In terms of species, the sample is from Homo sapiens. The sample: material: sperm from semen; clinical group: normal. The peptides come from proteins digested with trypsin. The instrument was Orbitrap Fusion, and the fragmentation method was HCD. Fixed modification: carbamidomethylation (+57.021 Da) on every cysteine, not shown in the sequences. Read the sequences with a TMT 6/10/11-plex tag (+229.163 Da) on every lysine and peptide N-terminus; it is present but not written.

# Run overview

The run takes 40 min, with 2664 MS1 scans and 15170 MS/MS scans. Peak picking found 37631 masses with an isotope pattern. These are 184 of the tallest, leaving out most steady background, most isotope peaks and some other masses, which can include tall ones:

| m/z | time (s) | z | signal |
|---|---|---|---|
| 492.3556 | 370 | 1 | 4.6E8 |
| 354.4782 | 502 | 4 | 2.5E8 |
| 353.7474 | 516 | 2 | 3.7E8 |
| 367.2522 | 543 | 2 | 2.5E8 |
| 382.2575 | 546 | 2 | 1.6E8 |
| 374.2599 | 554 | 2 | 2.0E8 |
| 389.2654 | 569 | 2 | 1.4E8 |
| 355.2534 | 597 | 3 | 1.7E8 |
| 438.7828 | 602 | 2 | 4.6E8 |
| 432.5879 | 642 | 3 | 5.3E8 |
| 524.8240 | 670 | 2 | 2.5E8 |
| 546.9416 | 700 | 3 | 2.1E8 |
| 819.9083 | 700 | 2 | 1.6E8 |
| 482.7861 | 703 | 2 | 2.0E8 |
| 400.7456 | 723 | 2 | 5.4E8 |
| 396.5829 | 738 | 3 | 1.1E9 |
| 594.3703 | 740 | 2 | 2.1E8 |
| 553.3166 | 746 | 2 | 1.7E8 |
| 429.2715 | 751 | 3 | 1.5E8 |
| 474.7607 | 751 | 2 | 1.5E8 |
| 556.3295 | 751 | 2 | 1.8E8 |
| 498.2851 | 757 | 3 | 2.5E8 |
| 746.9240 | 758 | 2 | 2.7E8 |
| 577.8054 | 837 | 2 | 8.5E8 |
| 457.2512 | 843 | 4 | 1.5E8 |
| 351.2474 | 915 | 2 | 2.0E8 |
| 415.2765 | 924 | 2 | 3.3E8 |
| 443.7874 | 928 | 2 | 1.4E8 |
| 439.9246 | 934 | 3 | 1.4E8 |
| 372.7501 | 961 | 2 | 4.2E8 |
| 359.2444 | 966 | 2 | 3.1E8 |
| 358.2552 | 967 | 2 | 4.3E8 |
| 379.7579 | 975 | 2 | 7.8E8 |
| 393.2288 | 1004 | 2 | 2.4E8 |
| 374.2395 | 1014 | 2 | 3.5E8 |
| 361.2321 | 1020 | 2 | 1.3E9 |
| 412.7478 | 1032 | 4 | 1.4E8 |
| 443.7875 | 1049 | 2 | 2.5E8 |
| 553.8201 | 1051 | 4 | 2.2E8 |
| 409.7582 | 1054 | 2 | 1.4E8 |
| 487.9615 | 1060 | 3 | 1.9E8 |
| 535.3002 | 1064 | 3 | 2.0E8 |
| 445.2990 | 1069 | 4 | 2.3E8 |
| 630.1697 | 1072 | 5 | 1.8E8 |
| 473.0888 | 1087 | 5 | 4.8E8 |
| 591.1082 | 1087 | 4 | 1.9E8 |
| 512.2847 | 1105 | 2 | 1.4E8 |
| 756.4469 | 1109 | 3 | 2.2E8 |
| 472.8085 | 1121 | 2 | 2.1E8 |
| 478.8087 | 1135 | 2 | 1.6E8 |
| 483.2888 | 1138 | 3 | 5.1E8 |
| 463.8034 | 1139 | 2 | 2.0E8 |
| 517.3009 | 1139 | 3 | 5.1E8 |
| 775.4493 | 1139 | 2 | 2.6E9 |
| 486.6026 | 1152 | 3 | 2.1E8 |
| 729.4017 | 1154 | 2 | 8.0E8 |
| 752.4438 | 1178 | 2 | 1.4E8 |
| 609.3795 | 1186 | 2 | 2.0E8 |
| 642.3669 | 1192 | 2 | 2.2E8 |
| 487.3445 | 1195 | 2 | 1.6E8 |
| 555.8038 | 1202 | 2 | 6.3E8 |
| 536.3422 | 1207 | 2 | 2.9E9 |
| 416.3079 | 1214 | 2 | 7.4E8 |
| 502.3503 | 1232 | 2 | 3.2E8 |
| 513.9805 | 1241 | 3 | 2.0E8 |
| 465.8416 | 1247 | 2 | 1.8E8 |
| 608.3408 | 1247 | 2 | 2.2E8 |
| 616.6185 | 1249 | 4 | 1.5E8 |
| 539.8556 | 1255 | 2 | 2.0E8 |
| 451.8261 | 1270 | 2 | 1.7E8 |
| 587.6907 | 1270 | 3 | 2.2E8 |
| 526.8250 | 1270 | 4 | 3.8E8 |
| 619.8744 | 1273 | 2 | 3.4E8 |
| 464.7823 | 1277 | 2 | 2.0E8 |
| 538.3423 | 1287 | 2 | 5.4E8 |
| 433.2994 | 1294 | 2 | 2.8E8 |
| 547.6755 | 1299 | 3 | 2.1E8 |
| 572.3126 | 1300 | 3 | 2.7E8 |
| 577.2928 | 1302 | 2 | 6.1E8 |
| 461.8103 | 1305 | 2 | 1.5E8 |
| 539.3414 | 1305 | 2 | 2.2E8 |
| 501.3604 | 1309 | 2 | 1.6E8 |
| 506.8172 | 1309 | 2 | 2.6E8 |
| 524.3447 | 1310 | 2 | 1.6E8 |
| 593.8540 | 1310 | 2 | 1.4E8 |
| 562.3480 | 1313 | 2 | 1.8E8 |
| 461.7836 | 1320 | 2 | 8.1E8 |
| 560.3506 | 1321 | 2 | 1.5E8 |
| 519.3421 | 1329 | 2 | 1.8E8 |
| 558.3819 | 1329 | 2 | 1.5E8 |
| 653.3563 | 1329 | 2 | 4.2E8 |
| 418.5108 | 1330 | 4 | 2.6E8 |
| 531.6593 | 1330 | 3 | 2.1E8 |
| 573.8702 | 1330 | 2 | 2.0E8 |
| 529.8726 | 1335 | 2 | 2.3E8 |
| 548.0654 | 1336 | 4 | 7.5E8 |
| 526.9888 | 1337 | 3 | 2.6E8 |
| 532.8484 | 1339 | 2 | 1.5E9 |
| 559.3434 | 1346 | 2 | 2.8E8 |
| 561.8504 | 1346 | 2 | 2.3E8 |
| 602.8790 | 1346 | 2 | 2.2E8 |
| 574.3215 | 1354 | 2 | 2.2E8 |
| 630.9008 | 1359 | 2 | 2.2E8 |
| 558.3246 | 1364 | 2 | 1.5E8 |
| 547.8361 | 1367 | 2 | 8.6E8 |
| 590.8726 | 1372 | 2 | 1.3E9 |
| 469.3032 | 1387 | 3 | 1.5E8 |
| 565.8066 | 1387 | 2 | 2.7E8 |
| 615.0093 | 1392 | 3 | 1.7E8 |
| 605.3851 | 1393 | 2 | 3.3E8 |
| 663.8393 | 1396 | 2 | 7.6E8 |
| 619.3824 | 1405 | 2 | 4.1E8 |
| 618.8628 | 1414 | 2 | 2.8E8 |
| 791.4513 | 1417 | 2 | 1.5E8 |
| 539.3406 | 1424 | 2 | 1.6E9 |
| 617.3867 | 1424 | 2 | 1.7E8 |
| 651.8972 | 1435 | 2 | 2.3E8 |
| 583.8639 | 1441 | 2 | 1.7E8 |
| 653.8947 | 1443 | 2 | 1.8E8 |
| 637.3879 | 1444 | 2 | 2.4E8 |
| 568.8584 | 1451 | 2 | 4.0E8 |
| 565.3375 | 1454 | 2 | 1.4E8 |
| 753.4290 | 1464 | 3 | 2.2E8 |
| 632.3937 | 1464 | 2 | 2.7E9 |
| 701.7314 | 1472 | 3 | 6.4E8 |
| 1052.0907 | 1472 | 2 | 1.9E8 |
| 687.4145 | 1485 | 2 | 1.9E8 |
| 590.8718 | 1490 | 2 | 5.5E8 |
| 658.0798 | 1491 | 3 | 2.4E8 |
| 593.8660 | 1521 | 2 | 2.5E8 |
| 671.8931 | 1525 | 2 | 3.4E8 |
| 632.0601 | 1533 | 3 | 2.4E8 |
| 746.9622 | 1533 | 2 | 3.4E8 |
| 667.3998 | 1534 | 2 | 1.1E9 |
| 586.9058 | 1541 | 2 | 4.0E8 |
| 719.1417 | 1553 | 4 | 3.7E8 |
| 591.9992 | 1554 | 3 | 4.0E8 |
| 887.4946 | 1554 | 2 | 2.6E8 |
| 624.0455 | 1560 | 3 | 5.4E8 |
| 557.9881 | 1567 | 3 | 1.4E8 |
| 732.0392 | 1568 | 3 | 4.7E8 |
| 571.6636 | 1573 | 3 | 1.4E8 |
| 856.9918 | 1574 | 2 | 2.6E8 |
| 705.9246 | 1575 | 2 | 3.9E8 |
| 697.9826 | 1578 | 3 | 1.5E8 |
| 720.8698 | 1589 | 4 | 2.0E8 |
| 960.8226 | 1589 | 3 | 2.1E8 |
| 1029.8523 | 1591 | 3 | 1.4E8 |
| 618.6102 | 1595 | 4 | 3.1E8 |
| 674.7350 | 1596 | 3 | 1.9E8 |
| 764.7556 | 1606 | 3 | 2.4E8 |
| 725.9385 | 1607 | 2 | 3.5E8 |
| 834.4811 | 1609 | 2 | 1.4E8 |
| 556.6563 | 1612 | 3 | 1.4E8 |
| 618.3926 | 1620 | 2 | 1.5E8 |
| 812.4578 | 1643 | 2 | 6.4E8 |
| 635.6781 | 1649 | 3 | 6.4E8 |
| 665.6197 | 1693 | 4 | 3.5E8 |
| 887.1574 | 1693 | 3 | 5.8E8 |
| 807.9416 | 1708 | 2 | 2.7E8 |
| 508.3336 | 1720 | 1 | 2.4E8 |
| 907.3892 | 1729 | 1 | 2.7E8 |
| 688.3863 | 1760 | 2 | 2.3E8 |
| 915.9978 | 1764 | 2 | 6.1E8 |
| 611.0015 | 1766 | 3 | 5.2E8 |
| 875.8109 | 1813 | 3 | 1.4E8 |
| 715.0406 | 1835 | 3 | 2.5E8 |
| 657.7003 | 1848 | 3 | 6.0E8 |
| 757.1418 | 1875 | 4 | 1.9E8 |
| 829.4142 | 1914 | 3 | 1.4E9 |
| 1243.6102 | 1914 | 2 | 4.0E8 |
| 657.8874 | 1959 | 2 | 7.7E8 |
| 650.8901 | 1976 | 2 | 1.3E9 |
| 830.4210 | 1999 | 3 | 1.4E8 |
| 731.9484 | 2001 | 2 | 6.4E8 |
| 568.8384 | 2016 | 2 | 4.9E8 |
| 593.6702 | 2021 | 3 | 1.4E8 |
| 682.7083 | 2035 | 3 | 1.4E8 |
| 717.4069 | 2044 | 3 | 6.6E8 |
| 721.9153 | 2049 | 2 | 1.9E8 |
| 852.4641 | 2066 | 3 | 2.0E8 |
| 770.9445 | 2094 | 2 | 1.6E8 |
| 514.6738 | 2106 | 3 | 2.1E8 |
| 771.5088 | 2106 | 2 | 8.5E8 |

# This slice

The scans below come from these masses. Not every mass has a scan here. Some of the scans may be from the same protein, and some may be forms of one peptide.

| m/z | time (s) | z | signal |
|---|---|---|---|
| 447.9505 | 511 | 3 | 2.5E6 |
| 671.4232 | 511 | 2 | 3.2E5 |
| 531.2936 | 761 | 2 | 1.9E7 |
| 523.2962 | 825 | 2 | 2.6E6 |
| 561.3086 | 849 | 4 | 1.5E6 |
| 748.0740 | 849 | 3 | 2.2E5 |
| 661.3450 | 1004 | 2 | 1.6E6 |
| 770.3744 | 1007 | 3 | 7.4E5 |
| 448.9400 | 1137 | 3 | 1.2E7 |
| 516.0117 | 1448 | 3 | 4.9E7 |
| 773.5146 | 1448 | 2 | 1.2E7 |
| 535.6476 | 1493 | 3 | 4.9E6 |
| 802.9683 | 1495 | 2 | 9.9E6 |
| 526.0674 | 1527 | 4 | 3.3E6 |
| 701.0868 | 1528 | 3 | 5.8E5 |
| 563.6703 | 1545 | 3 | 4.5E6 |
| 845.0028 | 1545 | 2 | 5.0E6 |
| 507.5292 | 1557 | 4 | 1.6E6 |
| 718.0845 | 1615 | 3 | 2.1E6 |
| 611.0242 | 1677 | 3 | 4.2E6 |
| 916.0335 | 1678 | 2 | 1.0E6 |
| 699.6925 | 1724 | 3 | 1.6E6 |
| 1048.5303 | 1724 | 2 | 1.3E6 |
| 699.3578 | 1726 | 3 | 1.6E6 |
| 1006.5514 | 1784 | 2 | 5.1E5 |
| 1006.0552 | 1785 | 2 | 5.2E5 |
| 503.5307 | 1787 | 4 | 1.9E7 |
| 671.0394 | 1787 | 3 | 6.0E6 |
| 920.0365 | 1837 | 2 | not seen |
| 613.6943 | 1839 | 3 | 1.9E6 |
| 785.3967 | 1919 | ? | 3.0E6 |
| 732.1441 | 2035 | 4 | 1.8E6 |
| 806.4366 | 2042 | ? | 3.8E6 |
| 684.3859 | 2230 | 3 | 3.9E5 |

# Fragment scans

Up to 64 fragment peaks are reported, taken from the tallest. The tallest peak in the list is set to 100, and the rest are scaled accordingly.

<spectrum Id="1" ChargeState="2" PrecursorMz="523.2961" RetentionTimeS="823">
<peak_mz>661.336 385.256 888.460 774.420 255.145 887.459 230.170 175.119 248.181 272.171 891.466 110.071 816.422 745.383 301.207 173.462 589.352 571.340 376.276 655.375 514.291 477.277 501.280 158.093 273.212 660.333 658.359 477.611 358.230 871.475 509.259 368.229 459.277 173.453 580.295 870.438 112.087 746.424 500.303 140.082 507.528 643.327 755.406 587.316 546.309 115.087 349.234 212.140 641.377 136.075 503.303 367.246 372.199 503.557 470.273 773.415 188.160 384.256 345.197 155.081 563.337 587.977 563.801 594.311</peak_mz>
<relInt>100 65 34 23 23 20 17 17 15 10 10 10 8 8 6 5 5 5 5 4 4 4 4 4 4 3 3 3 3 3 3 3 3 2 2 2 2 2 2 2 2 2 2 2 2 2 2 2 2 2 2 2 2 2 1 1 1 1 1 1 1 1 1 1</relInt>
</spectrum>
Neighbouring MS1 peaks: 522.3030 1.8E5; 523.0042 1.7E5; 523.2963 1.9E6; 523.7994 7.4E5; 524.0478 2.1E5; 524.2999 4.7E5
Assigned peaks:
112.087 imm(R-NH3)
158.093 y1-NH3
175.119 y1
230.170 whole tag
255.145 y2-NH3
272.171 y2
273.212 a1
301.207 b1
358.230 b2
367.246 y3-H2O
368.229 y3-NH3
385.256 y3
459.277 b3
514.291 precursor-H2O^2
546.309 b4
587.316 y5
643.327 b5-H2O
661.336 b5
745.383 y7
746.424 a6
774.420 b6
871.475 b7
Matches:
1. AGTSDLPR (very high, 99%)
Probably co-isolated: GGVGAPGSPSTPPTR/3 at m/z 522.95, with y4 470.273, b4 500.303, b5 571.340, y7 755.406

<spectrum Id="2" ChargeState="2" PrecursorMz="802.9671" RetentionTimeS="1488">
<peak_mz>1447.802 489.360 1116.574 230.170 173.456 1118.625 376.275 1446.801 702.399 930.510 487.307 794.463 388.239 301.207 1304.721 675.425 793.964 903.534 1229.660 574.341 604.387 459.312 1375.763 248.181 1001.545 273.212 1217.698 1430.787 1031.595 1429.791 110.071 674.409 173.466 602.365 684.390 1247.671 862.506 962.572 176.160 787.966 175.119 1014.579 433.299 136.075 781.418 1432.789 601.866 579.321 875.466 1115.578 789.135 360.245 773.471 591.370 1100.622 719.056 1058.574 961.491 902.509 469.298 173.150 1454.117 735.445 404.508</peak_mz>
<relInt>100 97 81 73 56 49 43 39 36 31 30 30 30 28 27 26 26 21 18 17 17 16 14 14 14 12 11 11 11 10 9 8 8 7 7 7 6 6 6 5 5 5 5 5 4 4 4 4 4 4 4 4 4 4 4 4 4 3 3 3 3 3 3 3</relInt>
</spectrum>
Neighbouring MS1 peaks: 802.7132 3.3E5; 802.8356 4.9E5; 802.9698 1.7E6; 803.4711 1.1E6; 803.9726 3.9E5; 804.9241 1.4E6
Assigned peaks:
230.170 whole tag
273.212 a1
301.207 b1
360.245 a2
376.275 y1
388.239 b2
459.312 a3
469.298 b3-H2O
487.307 b3
489.360 y2
574.341 b4
604.387 y3
675.425 y4
684.390 b5-H2O
702.399 b5
793.964 precursor-H2O^2
794.463 precursor-H2O^2 isotope
902.509 a7
903.534 y6
930.510 b7
1001.545 b8
1031.595 y7
1100.622 y8-H2O
1116.574 b9
1118.625 y8
1217.698 y9
1229.660 b10
1304.721 y10
Matches:
1. ASVSQVEADLK (very high, 99%)

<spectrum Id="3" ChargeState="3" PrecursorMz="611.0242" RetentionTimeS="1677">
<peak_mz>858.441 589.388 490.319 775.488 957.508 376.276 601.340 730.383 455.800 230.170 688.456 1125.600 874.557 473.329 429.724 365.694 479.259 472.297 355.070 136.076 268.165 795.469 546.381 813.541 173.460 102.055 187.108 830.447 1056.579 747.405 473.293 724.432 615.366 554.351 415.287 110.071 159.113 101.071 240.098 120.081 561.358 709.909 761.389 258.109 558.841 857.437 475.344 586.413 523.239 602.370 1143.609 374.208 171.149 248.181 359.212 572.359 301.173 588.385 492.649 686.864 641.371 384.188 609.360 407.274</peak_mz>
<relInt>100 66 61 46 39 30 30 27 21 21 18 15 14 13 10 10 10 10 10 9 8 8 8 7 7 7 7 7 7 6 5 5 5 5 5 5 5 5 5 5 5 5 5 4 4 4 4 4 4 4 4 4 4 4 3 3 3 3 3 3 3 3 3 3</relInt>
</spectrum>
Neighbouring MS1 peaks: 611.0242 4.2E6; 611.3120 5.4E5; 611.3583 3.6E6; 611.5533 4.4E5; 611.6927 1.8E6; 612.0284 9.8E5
Assigned peaks:
101.071 imm(Q)
102.055 imm(E)
159.113 int VS-CO
187.108 int VS
230.170 whole tag
240.098 int EQ-H2O
258.109 int EQ
359.212 b1
376.276 y1
472.297 b2
473.293 y2-NH3
490.319 y2
572.359 y3-NH3
589.388 y3
601.340 b3
688.456 y4
730.383 b4
775.488 y5
830.447 a5
858.441 b5
874.557 y6
957.508 b6
1056.579 b7
1125.600 b8-H2O
1143.609 b8
Matches:
1. ELEEQVVSVVNK (very high, 99%)

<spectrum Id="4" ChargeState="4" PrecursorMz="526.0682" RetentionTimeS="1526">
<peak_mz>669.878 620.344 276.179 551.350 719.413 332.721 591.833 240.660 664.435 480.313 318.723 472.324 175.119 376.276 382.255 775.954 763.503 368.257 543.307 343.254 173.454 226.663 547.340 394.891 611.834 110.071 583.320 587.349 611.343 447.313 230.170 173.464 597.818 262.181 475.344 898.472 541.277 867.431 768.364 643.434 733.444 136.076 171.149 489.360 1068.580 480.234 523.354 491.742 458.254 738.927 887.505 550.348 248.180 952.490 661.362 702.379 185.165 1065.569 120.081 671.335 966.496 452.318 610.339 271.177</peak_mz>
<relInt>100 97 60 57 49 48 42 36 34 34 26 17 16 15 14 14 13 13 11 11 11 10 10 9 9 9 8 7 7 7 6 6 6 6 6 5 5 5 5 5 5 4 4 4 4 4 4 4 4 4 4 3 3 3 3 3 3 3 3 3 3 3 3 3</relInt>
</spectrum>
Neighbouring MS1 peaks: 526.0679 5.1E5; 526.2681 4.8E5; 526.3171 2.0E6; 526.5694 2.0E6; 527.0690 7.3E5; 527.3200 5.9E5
Assigned peaks:
110.071 imm(H)
175.119 y1
230.170 whole tag
240.660 b2^2
271.177 y2-NH3
276.179 b3^2
332.721 b4^2
343.254 b1
382.255 b5^2
394.891 y11^3
452.318 a2
458.254 y8^2
472.324 y4
480.313 b2
523.354 a3
543.307 y10^2
551.350 b3
583.320 y11-NH3^2
587.349 y5
591.833 y11^2
611.343 y12-H2O^2
611.834 y12-NH3^2
620.344 y12^2
661.362 y13-NH3^2
664.435 b4
669.878 y13^2
702.379 y6
719.413 y14^2
763.503 b5
775.954 y15^2
898.472 y8-NH3
1068.580 y10-NH3
Matches:
1. LHALVVGPGLGRDDALLR (very high, 99%)

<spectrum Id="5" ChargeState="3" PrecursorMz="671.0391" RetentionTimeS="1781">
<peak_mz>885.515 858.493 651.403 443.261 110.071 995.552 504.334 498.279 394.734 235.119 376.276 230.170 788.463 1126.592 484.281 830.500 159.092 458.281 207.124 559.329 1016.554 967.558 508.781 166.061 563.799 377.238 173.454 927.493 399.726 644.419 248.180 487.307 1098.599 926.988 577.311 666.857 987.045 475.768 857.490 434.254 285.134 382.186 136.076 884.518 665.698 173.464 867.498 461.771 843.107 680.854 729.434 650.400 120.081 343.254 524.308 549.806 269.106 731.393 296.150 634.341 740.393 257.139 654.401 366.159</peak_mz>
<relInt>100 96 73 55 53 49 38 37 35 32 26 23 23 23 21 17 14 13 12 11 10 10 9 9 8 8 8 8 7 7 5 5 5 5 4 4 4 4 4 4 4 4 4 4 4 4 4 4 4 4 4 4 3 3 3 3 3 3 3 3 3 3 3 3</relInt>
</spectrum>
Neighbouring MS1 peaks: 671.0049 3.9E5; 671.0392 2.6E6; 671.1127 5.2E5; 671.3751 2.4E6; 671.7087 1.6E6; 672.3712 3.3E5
Assigned peaks:
110.071 imm(H)
120.081 imm(F)
159.092 imm(W)
207.124 int PH-CO
230.170 whole tag
235.119 int PH
257.139 int HF-CO
269.106 int HM
285.134 int HF
343.254 b1
366.159 int HMP
376.276 y1
382.186 int PHF
394.734 y4^2
443.261 y5^2
458.281 b2
487.307 y2-NH3
498.279 b6^2
504.334 y2
508.781 y6^2
559.329 b3
563.799 b7^2
577.311 y7^2
651.403 y3
654.401 b4-H2O
680.854 b9^2
788.463 y4
830.500 a5
858.493 b5
885.515 y5
967.558 a6
995.552 b6
1016.554 y6
1098.599 a7
1126.592 b7
Matches:
1. LDTLWHMPHFQK (very high, 99%)

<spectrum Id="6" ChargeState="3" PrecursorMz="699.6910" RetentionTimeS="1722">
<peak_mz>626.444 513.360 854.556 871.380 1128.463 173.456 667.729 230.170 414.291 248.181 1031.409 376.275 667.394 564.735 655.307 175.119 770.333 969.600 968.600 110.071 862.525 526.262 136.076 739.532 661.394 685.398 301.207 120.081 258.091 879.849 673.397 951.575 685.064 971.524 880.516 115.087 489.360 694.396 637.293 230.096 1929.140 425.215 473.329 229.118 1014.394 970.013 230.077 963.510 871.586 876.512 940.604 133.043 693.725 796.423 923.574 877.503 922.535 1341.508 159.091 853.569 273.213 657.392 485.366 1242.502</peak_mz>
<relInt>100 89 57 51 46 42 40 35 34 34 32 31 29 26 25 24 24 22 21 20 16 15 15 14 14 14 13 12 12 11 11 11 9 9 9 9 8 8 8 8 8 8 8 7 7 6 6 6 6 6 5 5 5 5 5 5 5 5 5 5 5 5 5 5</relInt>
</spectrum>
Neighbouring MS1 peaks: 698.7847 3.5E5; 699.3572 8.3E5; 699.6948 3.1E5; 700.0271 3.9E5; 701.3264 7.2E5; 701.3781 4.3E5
Assigned peaks:
133.043 imm(C(cam))
136.076 imm(Y)
175.119 y1
229.118 int LD
230.077 int DN
230.096 int PC-CO
230.170 whole tag
258.091 int PC
273.213 a1
301.207 b1
414.291 b2
425.215 y3
485.366 a3
513.360 b3
526.262 y4
564.735 y9^2
626.444 b4
637.293 y5-H2O
655.307 y5
739.532 b5
770.333 y6
854.556 b6
871.380 y7
940.604 a7
951.575 b7-NH3
968.600 b7
969.600 b7 isotope
1031.409 y8
1128.463 y9
1242.502 y10
Matches:
1. ALVLLDNPCTDETSYR picked at isotope +1 (very high, 99%)

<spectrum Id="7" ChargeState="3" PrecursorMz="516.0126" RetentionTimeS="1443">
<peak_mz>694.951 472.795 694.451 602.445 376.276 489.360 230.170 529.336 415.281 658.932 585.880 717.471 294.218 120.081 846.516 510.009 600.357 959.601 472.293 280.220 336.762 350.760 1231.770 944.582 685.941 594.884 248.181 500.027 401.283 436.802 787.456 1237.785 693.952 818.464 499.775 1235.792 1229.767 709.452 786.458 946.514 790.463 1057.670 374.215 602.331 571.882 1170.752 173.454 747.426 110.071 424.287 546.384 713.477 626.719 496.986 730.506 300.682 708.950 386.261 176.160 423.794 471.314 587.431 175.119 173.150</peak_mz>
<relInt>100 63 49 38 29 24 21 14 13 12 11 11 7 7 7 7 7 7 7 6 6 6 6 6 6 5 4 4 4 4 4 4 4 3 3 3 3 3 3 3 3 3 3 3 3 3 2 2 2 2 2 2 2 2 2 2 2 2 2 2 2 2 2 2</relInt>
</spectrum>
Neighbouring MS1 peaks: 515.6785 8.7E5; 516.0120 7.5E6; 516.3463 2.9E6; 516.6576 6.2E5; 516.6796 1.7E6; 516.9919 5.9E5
Assigned peaks:
230.170 whole tag
294.218 b1^2
350.760 b2^2
376.276 y1
415.281 b3^2
472.795 b4^2
489.360 y2
510.009 precursor-H2O^3
529.336 b5^2
585.880 b6^2
587.431 b1
602.445 y3
717.471 y4
846.516 y5
944.582 b4
959.601 y6
1057.670 b5
1170.752 b6
Matches:
1. KIEDLIK (very high, 99%)

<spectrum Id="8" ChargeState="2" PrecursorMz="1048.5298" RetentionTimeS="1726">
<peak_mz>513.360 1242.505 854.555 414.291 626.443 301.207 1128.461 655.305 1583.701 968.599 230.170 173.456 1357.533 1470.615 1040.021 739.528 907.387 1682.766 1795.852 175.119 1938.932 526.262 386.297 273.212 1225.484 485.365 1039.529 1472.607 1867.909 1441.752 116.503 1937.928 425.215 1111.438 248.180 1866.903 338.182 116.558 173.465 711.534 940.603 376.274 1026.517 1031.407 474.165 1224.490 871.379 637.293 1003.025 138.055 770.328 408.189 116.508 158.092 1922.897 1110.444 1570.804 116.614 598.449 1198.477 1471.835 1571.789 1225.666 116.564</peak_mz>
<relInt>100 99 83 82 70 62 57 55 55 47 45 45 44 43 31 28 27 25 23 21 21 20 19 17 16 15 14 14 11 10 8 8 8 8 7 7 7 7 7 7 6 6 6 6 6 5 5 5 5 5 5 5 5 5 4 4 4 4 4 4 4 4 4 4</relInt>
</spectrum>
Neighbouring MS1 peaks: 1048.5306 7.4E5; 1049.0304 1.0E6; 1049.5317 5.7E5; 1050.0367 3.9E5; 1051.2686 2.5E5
Assigned peaks:
158.092 y1-NH3
175.119 y1
230.170 whole tag
273.212 a1
301.207 b1
338.182 y2
386.297 a2
408.189 y3-NH3
414.291 b2
425.215 y3
474.165 int PCTD
485.365 a3
513.360 b3
526.262 y4
598.449 a4
626.443 b4
637.293 y5-H2O
655.305 y5
711.534 a5
739.528 b5
770.328 y6
854.555 b6
871.379 y7
940.603 a7
968.599 b7
1031.407 y8
1039.529 precursor-H2O^2
1040.021 precursor-NH3^2
1110.444 y9-H2O
1111.438 y9-NH3
1128.461 y9
1224.490 y10-H2O
1225.484 y10-NH3
1242.505 y10
1357.533 y11
1441.752 b11
1470.615 y12
1570.804 b12
1583.701 y13
1682.766 y14
1795.852 y15
Matches:
1. ALVLLDNPCTDETSYR (very high, 99%)

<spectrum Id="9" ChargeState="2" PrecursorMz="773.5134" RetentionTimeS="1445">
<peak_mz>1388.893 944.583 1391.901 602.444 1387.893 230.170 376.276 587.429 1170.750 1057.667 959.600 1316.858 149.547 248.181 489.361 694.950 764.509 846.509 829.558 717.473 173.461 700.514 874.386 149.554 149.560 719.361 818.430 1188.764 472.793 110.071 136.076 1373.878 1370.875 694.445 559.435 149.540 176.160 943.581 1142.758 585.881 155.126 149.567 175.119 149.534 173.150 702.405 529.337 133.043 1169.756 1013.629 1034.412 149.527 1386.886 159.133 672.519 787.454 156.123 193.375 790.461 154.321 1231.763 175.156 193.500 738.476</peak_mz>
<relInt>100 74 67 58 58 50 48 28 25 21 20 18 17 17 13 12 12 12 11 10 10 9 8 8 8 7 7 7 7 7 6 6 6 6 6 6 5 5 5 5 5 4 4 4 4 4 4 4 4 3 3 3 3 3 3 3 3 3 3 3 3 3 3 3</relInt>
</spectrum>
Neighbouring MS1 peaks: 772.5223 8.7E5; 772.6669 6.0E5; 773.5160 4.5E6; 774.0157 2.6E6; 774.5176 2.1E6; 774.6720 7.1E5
The same neutral mass as scan 7, at another charge and at about the same time. The peaks in common include that scan's b6, b6^2, y1, y2, y3, y4, y5 and y6.
Assigned peaks:
230.170 whole tag
376.276 y1
472.793 b4^2
489.361 y2
529.337 b5^2
559.435 a1
585.881 b6^2
587.429 b1
602.444 y3
672.519 a2
700.514 b2
717.473 y4
764.509 precursor-H2O^2
829.558 b3
846.509 y5
944.583 b4
959.600 y6
1057.667 b5
1142.758 a6
1170.750 b6
Matches:
1. KIEDLIK (very high, 99%)

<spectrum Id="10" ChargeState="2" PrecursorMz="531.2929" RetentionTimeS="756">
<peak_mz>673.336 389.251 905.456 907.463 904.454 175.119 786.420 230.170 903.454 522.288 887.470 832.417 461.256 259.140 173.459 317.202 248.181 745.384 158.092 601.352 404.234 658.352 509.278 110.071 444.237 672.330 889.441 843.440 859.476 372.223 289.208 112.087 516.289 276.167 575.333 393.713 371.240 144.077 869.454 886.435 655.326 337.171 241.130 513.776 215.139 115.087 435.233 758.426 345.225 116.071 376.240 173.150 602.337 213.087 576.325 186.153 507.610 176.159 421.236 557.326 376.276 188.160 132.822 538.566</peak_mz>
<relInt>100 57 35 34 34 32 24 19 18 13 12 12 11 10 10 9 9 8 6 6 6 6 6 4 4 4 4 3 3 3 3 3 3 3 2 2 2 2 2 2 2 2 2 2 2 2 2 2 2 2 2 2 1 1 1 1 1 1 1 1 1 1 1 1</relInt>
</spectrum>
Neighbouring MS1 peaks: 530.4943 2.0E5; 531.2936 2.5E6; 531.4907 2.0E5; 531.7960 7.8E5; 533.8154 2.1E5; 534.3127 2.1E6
Assigned peaks:
112.087 imm(R-NH3)
158.092 y1-NH3
175.119 y1
213.087 int PD
215.139 int LT
230.170 whole tag
259.140 y2-NH3
276.167 y2
289.208 a1
317.202 b1
371.240 y3-H2O
372.223 y3-NH3
376.240 a2
389.251 y3
404.234 b2
461.256 b3
522.288 precursor-H2O^2
655.326 b5-H2O
658.352 y6
673.336 b5
745.384 y7
758.426 a6
786.420 b6
859.476 a7
869.454 b7-H2O
887.470 b7
Matches:
1. SSGPDLTR (very high, 99%)

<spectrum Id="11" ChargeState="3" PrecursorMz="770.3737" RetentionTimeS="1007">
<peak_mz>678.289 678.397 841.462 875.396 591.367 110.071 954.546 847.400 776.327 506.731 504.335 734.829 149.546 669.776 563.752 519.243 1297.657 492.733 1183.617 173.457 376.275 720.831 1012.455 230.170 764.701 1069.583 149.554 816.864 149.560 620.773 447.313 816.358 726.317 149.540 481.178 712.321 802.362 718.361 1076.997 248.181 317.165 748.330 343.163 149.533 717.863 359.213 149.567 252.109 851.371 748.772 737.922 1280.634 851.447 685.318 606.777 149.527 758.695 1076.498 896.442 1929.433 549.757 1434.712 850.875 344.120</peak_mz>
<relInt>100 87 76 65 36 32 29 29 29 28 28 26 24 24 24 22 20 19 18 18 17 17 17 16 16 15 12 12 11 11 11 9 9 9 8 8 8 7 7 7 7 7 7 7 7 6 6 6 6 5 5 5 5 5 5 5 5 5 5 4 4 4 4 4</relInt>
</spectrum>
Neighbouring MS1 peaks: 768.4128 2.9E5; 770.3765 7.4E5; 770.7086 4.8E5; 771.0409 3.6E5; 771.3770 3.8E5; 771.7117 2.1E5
Assigned peaks:
110.071 imm(H)
230.170 whole tag
252.109 int HN
343.163 int NDL
344.120 int NND
359.213 b1
376.275 y1
447.313 y2
481.178 int HNND
504.335 y3
506.731 b6^2
519.243 b2
563.752 b7^2
591.367 y4
620.773 b8^2
669.776 b9-NH3^2
678.289 b9^2
678.397 y5
717.863 y11^2
718.361 y11^2 isotope
726.317 b10-NH3^2
734.829 b10^2
748.330 a4
764.701 precursor-NH3^3
776.327 b4
816.358 b11^2
816.864 b11^2 isotope
841.462 y6
847.400 a5
850.875 b12-H2O^2
851.371 b12-NH3^2
875.396 b5
954.546 y7
1012.455 b6
1183.617 y9
1280.634 y10-NH3
1297.657 y10
1434.712 y11
Matches:
1. ECPCVHNNDLYSSGAK (very high, 99%)

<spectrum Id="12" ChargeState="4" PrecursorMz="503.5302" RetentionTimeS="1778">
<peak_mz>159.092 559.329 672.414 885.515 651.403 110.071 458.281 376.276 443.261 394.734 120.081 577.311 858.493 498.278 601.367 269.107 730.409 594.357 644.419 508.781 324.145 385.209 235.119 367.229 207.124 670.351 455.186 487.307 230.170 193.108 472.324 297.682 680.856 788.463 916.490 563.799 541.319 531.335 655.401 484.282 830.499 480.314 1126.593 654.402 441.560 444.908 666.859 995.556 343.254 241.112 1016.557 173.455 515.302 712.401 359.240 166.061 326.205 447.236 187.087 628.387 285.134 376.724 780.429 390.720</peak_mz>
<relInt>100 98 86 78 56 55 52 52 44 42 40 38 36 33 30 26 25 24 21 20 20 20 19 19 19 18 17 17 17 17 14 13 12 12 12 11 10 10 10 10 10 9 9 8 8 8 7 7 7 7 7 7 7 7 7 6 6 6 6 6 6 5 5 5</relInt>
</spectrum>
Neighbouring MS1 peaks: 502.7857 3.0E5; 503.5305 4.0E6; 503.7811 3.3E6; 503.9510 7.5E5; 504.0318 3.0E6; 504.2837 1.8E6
The same neutral mass as scan 5, at another charge and at about the same time. Recurring here: that scan's y3, y4, y4^2, y5, y5^2, y6, y6^2 and y7^2.
Assigned peaks:
110.071 imm(H)
120.081 imm(F)
159.092 imm(W)
207.124 int PH-CO
230.170 whole tag
235.119 int PH
241.112 int HM-CO
269.107 int HM
285.134 int HF
324.145 int WH
326.205 y3^2
343.254 b1
376.276 y1
385.209 y7^3
394.734 y4^2
443.261 y5^2
447.236 y8^3
455.186 int WHM
458.281 b2
487.307 y2-NH3
498.278 b6^2
508.781 y6^2
531.335 a3
541.319 b3-H2O
559.329 b3
563.799 b7^2
577.311 y7^2
644.419 a4
651.403 y3
654.402 b4-H2O
670.351 y8^2
672.414 b4
680.856 b9^2
788.463 y4
830.499 a5
858.493 b5
885.515 y5
995.556 b6
1016.557 y6
1126.593 b7
Matches:
1. LDTLWHMPHFQK (very high, 99%)
Probably co-isolated: HINWEELLAR/3 at m/z 503.95, with y3 359.240, y4 472.324, b2 480.314, b3 594.357, y5 601.367, y6 730.409, y7 916.490

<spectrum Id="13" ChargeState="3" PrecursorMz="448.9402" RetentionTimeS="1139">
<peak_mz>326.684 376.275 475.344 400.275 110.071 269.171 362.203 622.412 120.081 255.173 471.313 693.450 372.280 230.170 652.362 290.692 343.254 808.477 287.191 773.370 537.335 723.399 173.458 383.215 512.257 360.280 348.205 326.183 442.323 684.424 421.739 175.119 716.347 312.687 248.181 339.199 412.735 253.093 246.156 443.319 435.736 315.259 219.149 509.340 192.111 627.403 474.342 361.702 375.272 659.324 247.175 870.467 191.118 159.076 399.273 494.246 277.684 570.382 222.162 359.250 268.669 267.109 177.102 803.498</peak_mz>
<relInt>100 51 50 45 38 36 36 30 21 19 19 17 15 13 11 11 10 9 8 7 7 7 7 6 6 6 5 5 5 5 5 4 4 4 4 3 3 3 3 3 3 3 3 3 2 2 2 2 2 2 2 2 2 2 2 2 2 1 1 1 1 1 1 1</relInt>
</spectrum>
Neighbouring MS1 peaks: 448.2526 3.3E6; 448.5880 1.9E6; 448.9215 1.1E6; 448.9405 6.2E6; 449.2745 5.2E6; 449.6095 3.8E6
Assigned peaks:
110.071 imm(H)
120.081 imm(F)
230.170 whole tag
253.093 int HD
269.171 b3^2
287.191 b1
326.684 b4^2
359.250 y1-NH3
362.203 b5^2
372.280 a2
376.275 y1
400.275 b2
435.736 b6^2
475.344 y2
509.340 a3
537.335 b3
622.412 y3
652.362 b4
693.450 y4
723.399 b5
808.477 y5
870.467 b6
Matches:
1. GIHDAFVK (very high, 99%)
Probably co-isolated: LQVGGFEHAR/3 at m/z 448.25, with y1 175.119, y2 246.156, y3 383.215, b2 471.313, y4 512.257, b3 570.382, b4 627.403, y5 659.324, b5 684.424, y6 716.347, y7 773.370

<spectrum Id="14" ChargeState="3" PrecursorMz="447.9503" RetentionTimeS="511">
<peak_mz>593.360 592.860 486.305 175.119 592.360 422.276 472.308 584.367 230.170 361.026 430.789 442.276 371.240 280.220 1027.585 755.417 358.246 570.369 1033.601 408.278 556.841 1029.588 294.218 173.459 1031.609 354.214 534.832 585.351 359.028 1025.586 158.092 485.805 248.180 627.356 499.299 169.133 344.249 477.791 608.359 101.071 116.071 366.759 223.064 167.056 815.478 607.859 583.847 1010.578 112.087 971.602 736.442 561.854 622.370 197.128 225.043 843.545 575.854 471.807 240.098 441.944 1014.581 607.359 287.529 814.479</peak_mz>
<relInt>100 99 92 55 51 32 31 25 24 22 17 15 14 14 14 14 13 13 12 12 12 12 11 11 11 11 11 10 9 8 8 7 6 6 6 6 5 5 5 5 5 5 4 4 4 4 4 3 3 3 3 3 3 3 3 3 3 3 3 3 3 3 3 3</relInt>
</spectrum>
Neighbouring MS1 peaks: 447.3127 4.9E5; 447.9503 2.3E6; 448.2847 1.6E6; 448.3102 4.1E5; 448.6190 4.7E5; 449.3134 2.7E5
Assigned peaks:
101.071 imm(Q)
112.087 imm(R-NH3)
158.092 y1-NH3
175.119 y1
230.170 whole tag
294.218 b1^2
354.214 y3-NH3
358.246 b2^2
371.240 y3
422.276 b3^2
441.944 precursor-H2O^3
442.276 precursor-NH3^3
477.791 b4-NH3^2
486.305 b4^2
499.299 y4
534.832 b5^2
575.854 b6-NH3^2
584.367 b6^2
627.356 y5
755.417 y6
843.545 b3
971.602 b4
Matches:
1. KQQQPVR (very high, 99%)

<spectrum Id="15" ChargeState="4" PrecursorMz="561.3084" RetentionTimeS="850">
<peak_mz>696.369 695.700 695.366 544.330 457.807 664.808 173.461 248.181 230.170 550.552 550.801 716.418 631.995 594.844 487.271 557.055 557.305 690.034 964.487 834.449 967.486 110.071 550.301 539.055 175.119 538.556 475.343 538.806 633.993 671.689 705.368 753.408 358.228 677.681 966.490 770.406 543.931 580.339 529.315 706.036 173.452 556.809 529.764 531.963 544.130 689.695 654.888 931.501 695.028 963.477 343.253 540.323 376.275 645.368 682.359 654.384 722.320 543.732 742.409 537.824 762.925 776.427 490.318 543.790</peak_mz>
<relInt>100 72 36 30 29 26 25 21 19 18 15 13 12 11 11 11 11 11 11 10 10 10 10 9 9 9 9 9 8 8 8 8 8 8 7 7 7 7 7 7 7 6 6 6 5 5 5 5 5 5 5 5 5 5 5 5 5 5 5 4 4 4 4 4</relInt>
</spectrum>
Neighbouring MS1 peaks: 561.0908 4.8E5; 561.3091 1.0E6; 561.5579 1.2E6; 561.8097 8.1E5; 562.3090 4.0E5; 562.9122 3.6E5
Assigned peaks:
175.119 y1
230.170 whole tag
343.253 b1
457.807 b4^2
529.315 b5-NH3^2
537.824 b5^2
556.809 precursor-H2O^4
557.055 precursor-NH3^4
557.305 precursor-NH3^4 isotope
594.844 b6^2
633.993 y11^3
645.368 b7^2
664.808 y8^2
690.034 b11^3
722.320 y9^2
776.427 y4-NH3
Matches:
1. IKVDCNTCTCKR (very high, 99%)

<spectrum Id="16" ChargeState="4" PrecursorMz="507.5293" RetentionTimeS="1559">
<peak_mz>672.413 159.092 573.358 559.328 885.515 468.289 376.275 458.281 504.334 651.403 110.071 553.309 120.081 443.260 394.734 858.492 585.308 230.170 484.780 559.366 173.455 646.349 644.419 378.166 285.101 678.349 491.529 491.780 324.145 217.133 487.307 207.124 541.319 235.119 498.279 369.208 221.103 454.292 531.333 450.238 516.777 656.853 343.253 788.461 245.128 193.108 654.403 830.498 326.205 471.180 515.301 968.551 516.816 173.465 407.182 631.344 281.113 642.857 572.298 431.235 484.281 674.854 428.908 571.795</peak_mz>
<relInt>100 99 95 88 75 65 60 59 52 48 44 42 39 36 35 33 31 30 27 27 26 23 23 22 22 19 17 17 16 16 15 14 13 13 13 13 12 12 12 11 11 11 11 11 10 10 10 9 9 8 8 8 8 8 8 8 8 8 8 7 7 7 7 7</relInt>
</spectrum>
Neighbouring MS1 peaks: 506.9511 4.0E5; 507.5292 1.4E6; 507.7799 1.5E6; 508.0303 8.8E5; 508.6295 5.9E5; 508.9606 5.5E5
Compared with scan 5, the neutral mass is about 15.99 Da heavier. Shared peaks include that scan's b6^2, y1, y2, y3, y4, y4^2, y5 and y5^2. Shifted by that mass, divided by the ion's charge: scan 5's b7^2 to 571.795, y6^2 to 516.777, y7^2 to 585.308.
Assigned peaks:
110.071 imm(H)
120.081 imm(F)
159.092 imm(W)
207.124 int PH-CO
230.170 whole tag
235.119 int PH
285.101 int HM[+15.9949]
324.145 int WH
326.205 y3^2
343.253 b1
376.275 y1
394.734 y4^2
443.260 y5^2
458.281 b2
471.180 int WHM[+15.9949]
484.780 y6-CH4SO^2
487.307 y2-NH3
491.529 precursor-CH4SO^4
491.780 precursor-CH4SO^4 isotope
498.279 b6^2
504.334 y2
516.777 y6^2
531.333 a3
541.319 b3-H2O
553.309 y7-CH4SO^2
559.328 b3
571.795 b7^2
572.298 b7^2 isotope
585.308 y7^2
644.419 a4
646.349 y8-CH4SO^2
651.403 y3
654.403 b4-H2O
672.413 b4
678.349 y8^2
788.461 y4
830.498 a5
858.492 b5
885.515 y5
968.551 y6-CH4SO
Matches:
1. LDTLWHM[+15.9949]PHFQK (very high, 99%)

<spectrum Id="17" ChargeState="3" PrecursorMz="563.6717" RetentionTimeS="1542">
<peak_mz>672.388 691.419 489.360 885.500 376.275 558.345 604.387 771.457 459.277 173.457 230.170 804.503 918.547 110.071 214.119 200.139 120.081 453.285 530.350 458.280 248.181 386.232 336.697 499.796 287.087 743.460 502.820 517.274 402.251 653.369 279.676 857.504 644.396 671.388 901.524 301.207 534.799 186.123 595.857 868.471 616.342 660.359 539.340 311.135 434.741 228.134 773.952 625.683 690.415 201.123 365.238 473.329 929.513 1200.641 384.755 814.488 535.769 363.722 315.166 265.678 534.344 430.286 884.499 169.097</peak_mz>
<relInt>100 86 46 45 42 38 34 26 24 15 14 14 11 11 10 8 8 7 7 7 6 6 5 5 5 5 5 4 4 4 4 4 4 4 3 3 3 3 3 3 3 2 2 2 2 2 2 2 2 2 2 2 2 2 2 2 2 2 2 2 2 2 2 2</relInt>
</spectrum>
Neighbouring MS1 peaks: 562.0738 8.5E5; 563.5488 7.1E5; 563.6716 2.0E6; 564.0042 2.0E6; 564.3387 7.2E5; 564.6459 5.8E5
Assigned peaks:
186.123 int VN-CO
200.139 int NI-CO
201.123 int IS
214.119 int VN
228.134 int NI
230.170 whole tag
301.207 b1
315.166 int NIS
376.275 y1
402.251 b2
459.277 b3
489.360 y2
530.350 a4
558.345 b4
604.387 y3
644.396 a5
672.388 b5
691.419 y4
743.460 a6
771.457 b6
804.503 y5
857.504 a7
868.471 b7-NH3
885.500 b7
901.524 y6-NH3
918.547 y6
1200.641 b10
Matches:
1. ATGVNVNISDLK (very high, 99%)

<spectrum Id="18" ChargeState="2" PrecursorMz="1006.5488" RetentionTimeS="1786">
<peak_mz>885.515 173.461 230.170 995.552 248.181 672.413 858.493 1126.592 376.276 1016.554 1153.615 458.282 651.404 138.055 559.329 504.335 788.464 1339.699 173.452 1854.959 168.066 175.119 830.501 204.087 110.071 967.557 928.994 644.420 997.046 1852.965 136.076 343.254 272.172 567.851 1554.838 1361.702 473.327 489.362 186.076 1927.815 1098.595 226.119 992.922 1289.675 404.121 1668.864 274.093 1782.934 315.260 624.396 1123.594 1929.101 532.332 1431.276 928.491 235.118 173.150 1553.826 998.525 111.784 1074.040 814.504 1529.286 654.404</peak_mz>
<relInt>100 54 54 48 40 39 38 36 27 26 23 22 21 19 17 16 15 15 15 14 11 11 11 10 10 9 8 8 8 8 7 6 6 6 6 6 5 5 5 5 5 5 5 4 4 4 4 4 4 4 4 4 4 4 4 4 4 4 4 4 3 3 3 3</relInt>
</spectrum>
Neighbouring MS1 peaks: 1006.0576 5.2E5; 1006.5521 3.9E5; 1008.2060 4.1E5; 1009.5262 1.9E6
Assigned peaks:
110.071 imm(H)
230.170 whole tag
235.118 int PH
315.260 a1
343.254 b1
376.276 y1
458.282 b2
504.335 y2
559.329 b3
644.420 a4
651.404 y3
654.404 b4-H2O
672.413 b4
788.464 y4
830.501 a5
858.493 b5
885.515 y5
967.557 a6
995.552 b6
997.046 precursor-H2O^2
1016.554 y6
1098.595 a7
1126.592 b7
1153.615 y7
1339.699 y8
1553.826 y10
1554.838 y10 isotope
1668.864 y11
Matches:
1. LDTLWHMPHFQK picked at isotope +1 (high, 90%)

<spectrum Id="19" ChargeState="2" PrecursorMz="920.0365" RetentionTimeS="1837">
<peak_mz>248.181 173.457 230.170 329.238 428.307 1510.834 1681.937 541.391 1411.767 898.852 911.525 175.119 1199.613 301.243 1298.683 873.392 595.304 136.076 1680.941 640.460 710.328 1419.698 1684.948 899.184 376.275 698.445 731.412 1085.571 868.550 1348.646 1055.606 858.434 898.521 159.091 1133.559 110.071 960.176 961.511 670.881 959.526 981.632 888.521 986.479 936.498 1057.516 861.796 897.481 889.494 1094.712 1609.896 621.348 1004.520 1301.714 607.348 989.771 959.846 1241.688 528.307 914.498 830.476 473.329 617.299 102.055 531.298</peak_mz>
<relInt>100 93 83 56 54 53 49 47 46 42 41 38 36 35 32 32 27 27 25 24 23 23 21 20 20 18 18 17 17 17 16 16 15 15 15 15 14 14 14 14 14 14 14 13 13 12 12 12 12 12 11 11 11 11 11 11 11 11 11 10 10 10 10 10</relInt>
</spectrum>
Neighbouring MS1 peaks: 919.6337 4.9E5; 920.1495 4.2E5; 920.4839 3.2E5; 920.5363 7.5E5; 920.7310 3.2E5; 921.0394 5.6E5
Assigned peaks:
102.055 imm(E)
175.119 y1
230.170 whole tag
301.243 a1
329.238 b1
428.307 b2
541.391 b3
617.299 y5
640.460 b4
868.550 b6
911.525 precursor-NH3^2
981.632 b7
1085.571 y9
1094.712 b8
1199.613 y10
1298.683 y11
1411.767 y12
1510.834 y13
Matches:
1. VVLVNNILQNAQER (very high, 99%)

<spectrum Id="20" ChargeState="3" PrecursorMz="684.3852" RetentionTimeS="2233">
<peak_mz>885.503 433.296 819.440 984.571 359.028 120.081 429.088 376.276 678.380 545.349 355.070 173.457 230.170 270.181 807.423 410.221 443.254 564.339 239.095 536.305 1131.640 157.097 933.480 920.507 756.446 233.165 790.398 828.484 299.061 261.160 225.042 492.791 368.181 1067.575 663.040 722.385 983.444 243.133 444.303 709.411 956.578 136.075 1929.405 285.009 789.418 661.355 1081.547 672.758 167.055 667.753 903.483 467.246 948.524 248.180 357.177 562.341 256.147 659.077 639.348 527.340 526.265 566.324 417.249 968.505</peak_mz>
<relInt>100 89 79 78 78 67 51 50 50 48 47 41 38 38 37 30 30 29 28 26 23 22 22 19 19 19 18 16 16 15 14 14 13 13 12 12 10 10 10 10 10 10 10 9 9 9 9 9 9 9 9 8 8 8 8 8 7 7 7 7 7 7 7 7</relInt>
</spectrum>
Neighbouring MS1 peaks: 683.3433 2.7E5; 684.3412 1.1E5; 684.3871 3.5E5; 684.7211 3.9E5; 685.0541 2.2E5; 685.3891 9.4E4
Assigned peaks:
120.081 imm(F)
157.097 int GV
230.170 whole tag
233.165 int FL-CO
243.133 int LE
261.160 int FL
357.177 int LEN
376.276 y1
417.249 int GVFL
433.296 y2
444.303 b2
527.340 b3-H2O
545.349 b3
564.339 y3
661.355 y4-NH3
678.380 y4
789.418 y5-H2O
790.398 y5-NH3
807.423 y5
828.484 b5
885.503 b6
903.483 y6-NH3
920.507 y6
956.578 a7
984.571 b7
1067.575 y7
1131.640 b8
Matches:
1. TLTPWGVFLENMGK (very high, 99%)

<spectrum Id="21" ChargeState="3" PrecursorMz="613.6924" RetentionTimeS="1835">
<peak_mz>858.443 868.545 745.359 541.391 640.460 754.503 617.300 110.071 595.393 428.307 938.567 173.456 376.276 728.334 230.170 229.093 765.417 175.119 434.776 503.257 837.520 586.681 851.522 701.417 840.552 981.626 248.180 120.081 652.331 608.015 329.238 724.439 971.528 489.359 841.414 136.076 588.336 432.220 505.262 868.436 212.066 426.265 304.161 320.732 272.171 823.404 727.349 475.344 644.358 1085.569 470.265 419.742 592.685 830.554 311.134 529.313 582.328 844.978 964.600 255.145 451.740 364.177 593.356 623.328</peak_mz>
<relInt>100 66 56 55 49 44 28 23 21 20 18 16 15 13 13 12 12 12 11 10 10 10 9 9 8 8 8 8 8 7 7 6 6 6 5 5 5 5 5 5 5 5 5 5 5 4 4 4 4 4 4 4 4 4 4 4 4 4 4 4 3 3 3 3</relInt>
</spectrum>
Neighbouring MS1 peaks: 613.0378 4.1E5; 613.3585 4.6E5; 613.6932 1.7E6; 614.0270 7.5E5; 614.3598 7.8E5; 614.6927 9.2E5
The same neutral mass as scan 19, at another charge and at about the same time. Recurring here: scan 19's b2, b3, b4, b6, b7, y1, y5 and y9.
Assigned peaks:
175.119 y1
229.093 int NN
230.170 whole tag
304.161 y2
329.238 b1
364.177 y6-H2O^2
428.307 b2
432.220 y3
503.257 y4
541.391 b3
608.015 precursor-NH3^3
617.300 y5
640.460 b4
727.349 y6-H2O
728.334 y6-NH3
745.359 y6
754.503 b5
840.552 a6
841.414 y7-NH3
851.522 b6-NH3
858.443 y7
868.545 b6
964.600 b7-NH3
971.528 y8
981.626 b7
1085.569 y9
Matches:
1. VVLVNNILQNAQER (very high, 99%)

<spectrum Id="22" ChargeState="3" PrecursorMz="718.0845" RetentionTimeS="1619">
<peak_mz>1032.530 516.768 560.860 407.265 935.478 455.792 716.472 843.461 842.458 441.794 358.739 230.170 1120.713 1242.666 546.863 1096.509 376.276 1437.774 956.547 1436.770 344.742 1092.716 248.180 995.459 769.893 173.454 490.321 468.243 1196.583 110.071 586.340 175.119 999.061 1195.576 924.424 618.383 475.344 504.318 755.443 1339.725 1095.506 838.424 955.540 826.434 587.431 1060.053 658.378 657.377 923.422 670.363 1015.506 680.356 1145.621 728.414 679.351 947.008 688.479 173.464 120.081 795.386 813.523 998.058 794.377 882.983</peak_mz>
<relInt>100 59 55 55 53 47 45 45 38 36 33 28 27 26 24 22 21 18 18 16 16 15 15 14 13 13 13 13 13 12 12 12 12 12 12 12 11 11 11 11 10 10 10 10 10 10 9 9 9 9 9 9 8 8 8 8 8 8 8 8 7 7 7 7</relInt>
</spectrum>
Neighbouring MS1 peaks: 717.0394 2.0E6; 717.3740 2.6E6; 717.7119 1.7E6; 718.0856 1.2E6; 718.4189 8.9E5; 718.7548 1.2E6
Assigned peaks:
120.081 imm(F)
175.119 y1
230.170 whole tag
358.739 b2^2
407.265 b3^2
455.792 b4^2
468.243 y8^2
504.318 b5^2
516.768 y9^2
560.860 b6^2
587.431 b1
670.363 y12^2
688.479 a2
716.472 b2
813.523 b3
838.424 y7
935.478 y8
1015.506 y9-NH3
1032.530 y9
1092.716 a6
1120.713 b6
1145.621 y10
1242.666 y11
1339.725 y12
1436.770 y13
1437.774 y13 isotope
Matches:
1. KEPPPLPPNMTFGIR (very high, 99%)
Probably co-isolated: DIQAAGGIVTAEDLNNYR/3 at m/z 717.04, with b3 586.340, b4 657.377, y5 679.351, b5 728.414, y6 794.377, b7 842.458, y7 923.422, b8 955.540, y9 1095.506

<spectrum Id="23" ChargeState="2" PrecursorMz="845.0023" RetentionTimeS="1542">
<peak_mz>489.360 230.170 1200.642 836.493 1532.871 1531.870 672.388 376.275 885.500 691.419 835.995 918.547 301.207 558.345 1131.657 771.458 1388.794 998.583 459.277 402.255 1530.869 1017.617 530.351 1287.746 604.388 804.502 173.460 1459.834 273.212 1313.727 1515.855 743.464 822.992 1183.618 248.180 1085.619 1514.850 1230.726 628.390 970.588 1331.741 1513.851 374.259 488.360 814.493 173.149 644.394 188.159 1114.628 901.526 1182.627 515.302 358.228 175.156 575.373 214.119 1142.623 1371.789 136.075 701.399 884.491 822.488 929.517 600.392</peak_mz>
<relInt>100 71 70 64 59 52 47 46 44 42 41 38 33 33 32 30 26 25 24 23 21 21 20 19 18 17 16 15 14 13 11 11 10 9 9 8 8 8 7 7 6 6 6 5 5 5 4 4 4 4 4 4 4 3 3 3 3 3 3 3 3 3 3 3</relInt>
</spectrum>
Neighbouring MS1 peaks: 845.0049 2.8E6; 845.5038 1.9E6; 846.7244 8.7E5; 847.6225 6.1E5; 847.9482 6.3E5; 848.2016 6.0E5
Same neutral mass as scan 17, in a different charge state and at about the same time. The peaks in common include that scan's b7, b10, y1, y2, y3, y4, y5 and y6.
Assigned peaks:
214.119 int VN
230.170 whole tag
273.212 a1
301.207 b1
374.259 a2
376.275 y1
402.255 b2
459.277 b3
489.360 y2
530.351 a4
558.345 b4
604.388 y3
644.394 a5
672.388 b5
691.419 y4
743.464 a6
771.458 b6
804.502 y5
835.995 precursor-H2O^2
836.493 precursor-NH3^2
885.500 b7
901.526 y6-NH3
918.547 y6
970.588 a8
998.583 b8
1017.617 y7
1085.619 b9
1114.628 y8-NH3
1131.657 y8
1182.627 b10-H2O
1183.618 b10-NH3
1200.642 b10
1230.726 y9
1287.746 y10
1313.727 b11
1388.794 y11
Matches:
1. ATGVNVNISDLK (very high, 99%)

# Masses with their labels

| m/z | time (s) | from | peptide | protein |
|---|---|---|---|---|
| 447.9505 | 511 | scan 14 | KQQQPVR | CFAP77 |
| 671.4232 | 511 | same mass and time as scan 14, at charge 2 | KQQQPVR | CFAP77 |
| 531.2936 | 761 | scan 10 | SSGPDLTR | CFAP77 |
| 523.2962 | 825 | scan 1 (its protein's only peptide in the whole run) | AGTSDLPR | SHROOM2 (rests on one peptide) |
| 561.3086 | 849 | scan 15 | IKVDCNTCTCKR | MUC2 |
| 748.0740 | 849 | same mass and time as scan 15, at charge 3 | IKVDCNTCTCKR | MUC2 |
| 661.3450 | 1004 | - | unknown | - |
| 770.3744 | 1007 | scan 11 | ECPCVHNNDLYSSGAK | MUC2 |
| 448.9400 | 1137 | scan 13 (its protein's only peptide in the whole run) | GIHDAFVK | ALDH5A1 (rests on one peptide) |
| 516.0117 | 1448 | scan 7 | KIEDLIK | DCTN3 |
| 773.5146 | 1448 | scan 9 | KIEDLIK | DCTN3 |
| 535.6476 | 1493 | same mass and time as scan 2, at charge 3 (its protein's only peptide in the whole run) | ASVSQVEADLK | CKAP4 (rests on one peptide) |
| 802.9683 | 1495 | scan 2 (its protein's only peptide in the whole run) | ASVSQVEADLK | CKAP4 (rests on one peptide) |
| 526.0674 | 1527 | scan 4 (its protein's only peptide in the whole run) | LHALVVGPGLGRDDALLR | NAXD (rests on one peptide) |
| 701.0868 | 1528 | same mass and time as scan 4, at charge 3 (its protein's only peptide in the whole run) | LHALVVGPGLGRDDALLR | NAXD (rests on one peptide) |
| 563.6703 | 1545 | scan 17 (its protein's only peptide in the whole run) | ATGVNVNISDLK | GDPD1 (rests on one peptide) |
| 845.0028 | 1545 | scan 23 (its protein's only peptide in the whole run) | ATGVNVNISDLK | GDPD1 (rests on one peptide) |
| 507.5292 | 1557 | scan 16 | LDTLWHM[+15.9949]PHFQK | CFAP77 |
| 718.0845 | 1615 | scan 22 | KEPPPLPPNMTFGIR | CFAP77 |
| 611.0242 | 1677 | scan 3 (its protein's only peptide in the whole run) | ELEEQVVSVVNK | TRAPPC8 (rests on one peptide) |
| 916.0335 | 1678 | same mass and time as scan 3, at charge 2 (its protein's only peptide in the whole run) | ELEEQVVSVVNK | TRAPPC8 (rests on one peptide) |
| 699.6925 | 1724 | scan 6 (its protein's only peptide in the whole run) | ALVLLDNPCTDETSYR picked at isotope +1 | LRRC23 (rests on one peptide) |
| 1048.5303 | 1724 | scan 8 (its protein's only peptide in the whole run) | ALVLLDNPCTDETSYR | LRRC23 (rests on one peptide) |
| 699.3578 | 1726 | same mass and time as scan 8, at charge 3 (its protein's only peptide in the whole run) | ALVLLDNPCTDETSYR | LRRC23 (rests on one peptide) |
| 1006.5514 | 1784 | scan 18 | LDTLWHMPHFQK picked at isotope +1 | CFAP77 |
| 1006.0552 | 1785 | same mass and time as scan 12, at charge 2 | LDTLWHMPHFQK | CFAP77 |
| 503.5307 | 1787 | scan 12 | LDTLWHMPHFQK | CFAP77 |
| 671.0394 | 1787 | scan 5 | LDTLWHMPHFQK | CFAP77 |
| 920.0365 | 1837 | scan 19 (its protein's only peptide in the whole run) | VVLVNNILQNAQER | SNAPIN (rests on one peptide) |
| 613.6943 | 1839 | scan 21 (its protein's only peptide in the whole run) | VVLVNNILQNAQER | SNAPIN (rests on one peptide) |
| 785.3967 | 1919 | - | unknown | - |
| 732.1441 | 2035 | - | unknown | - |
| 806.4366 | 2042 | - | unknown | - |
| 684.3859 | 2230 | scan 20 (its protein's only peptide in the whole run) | TLTPWGVFLENMGK | CNTNAP2 (rests on one peptide) |

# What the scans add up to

- Scans 5, 10, 12, 14, 16, 18 and 22: 4 peptides of Cilia- and flagella-associated protein 77 (CFAP77, Q6ZQR2). These scans cover residues 6-13, 16-22, 195-209 and 269-280 of its 320 residues.
- Scans 11 and 15: 2 peptides of Mucin-2 (MUC2, Q02817). These scans cover residues 819-846 of its 5289 residues.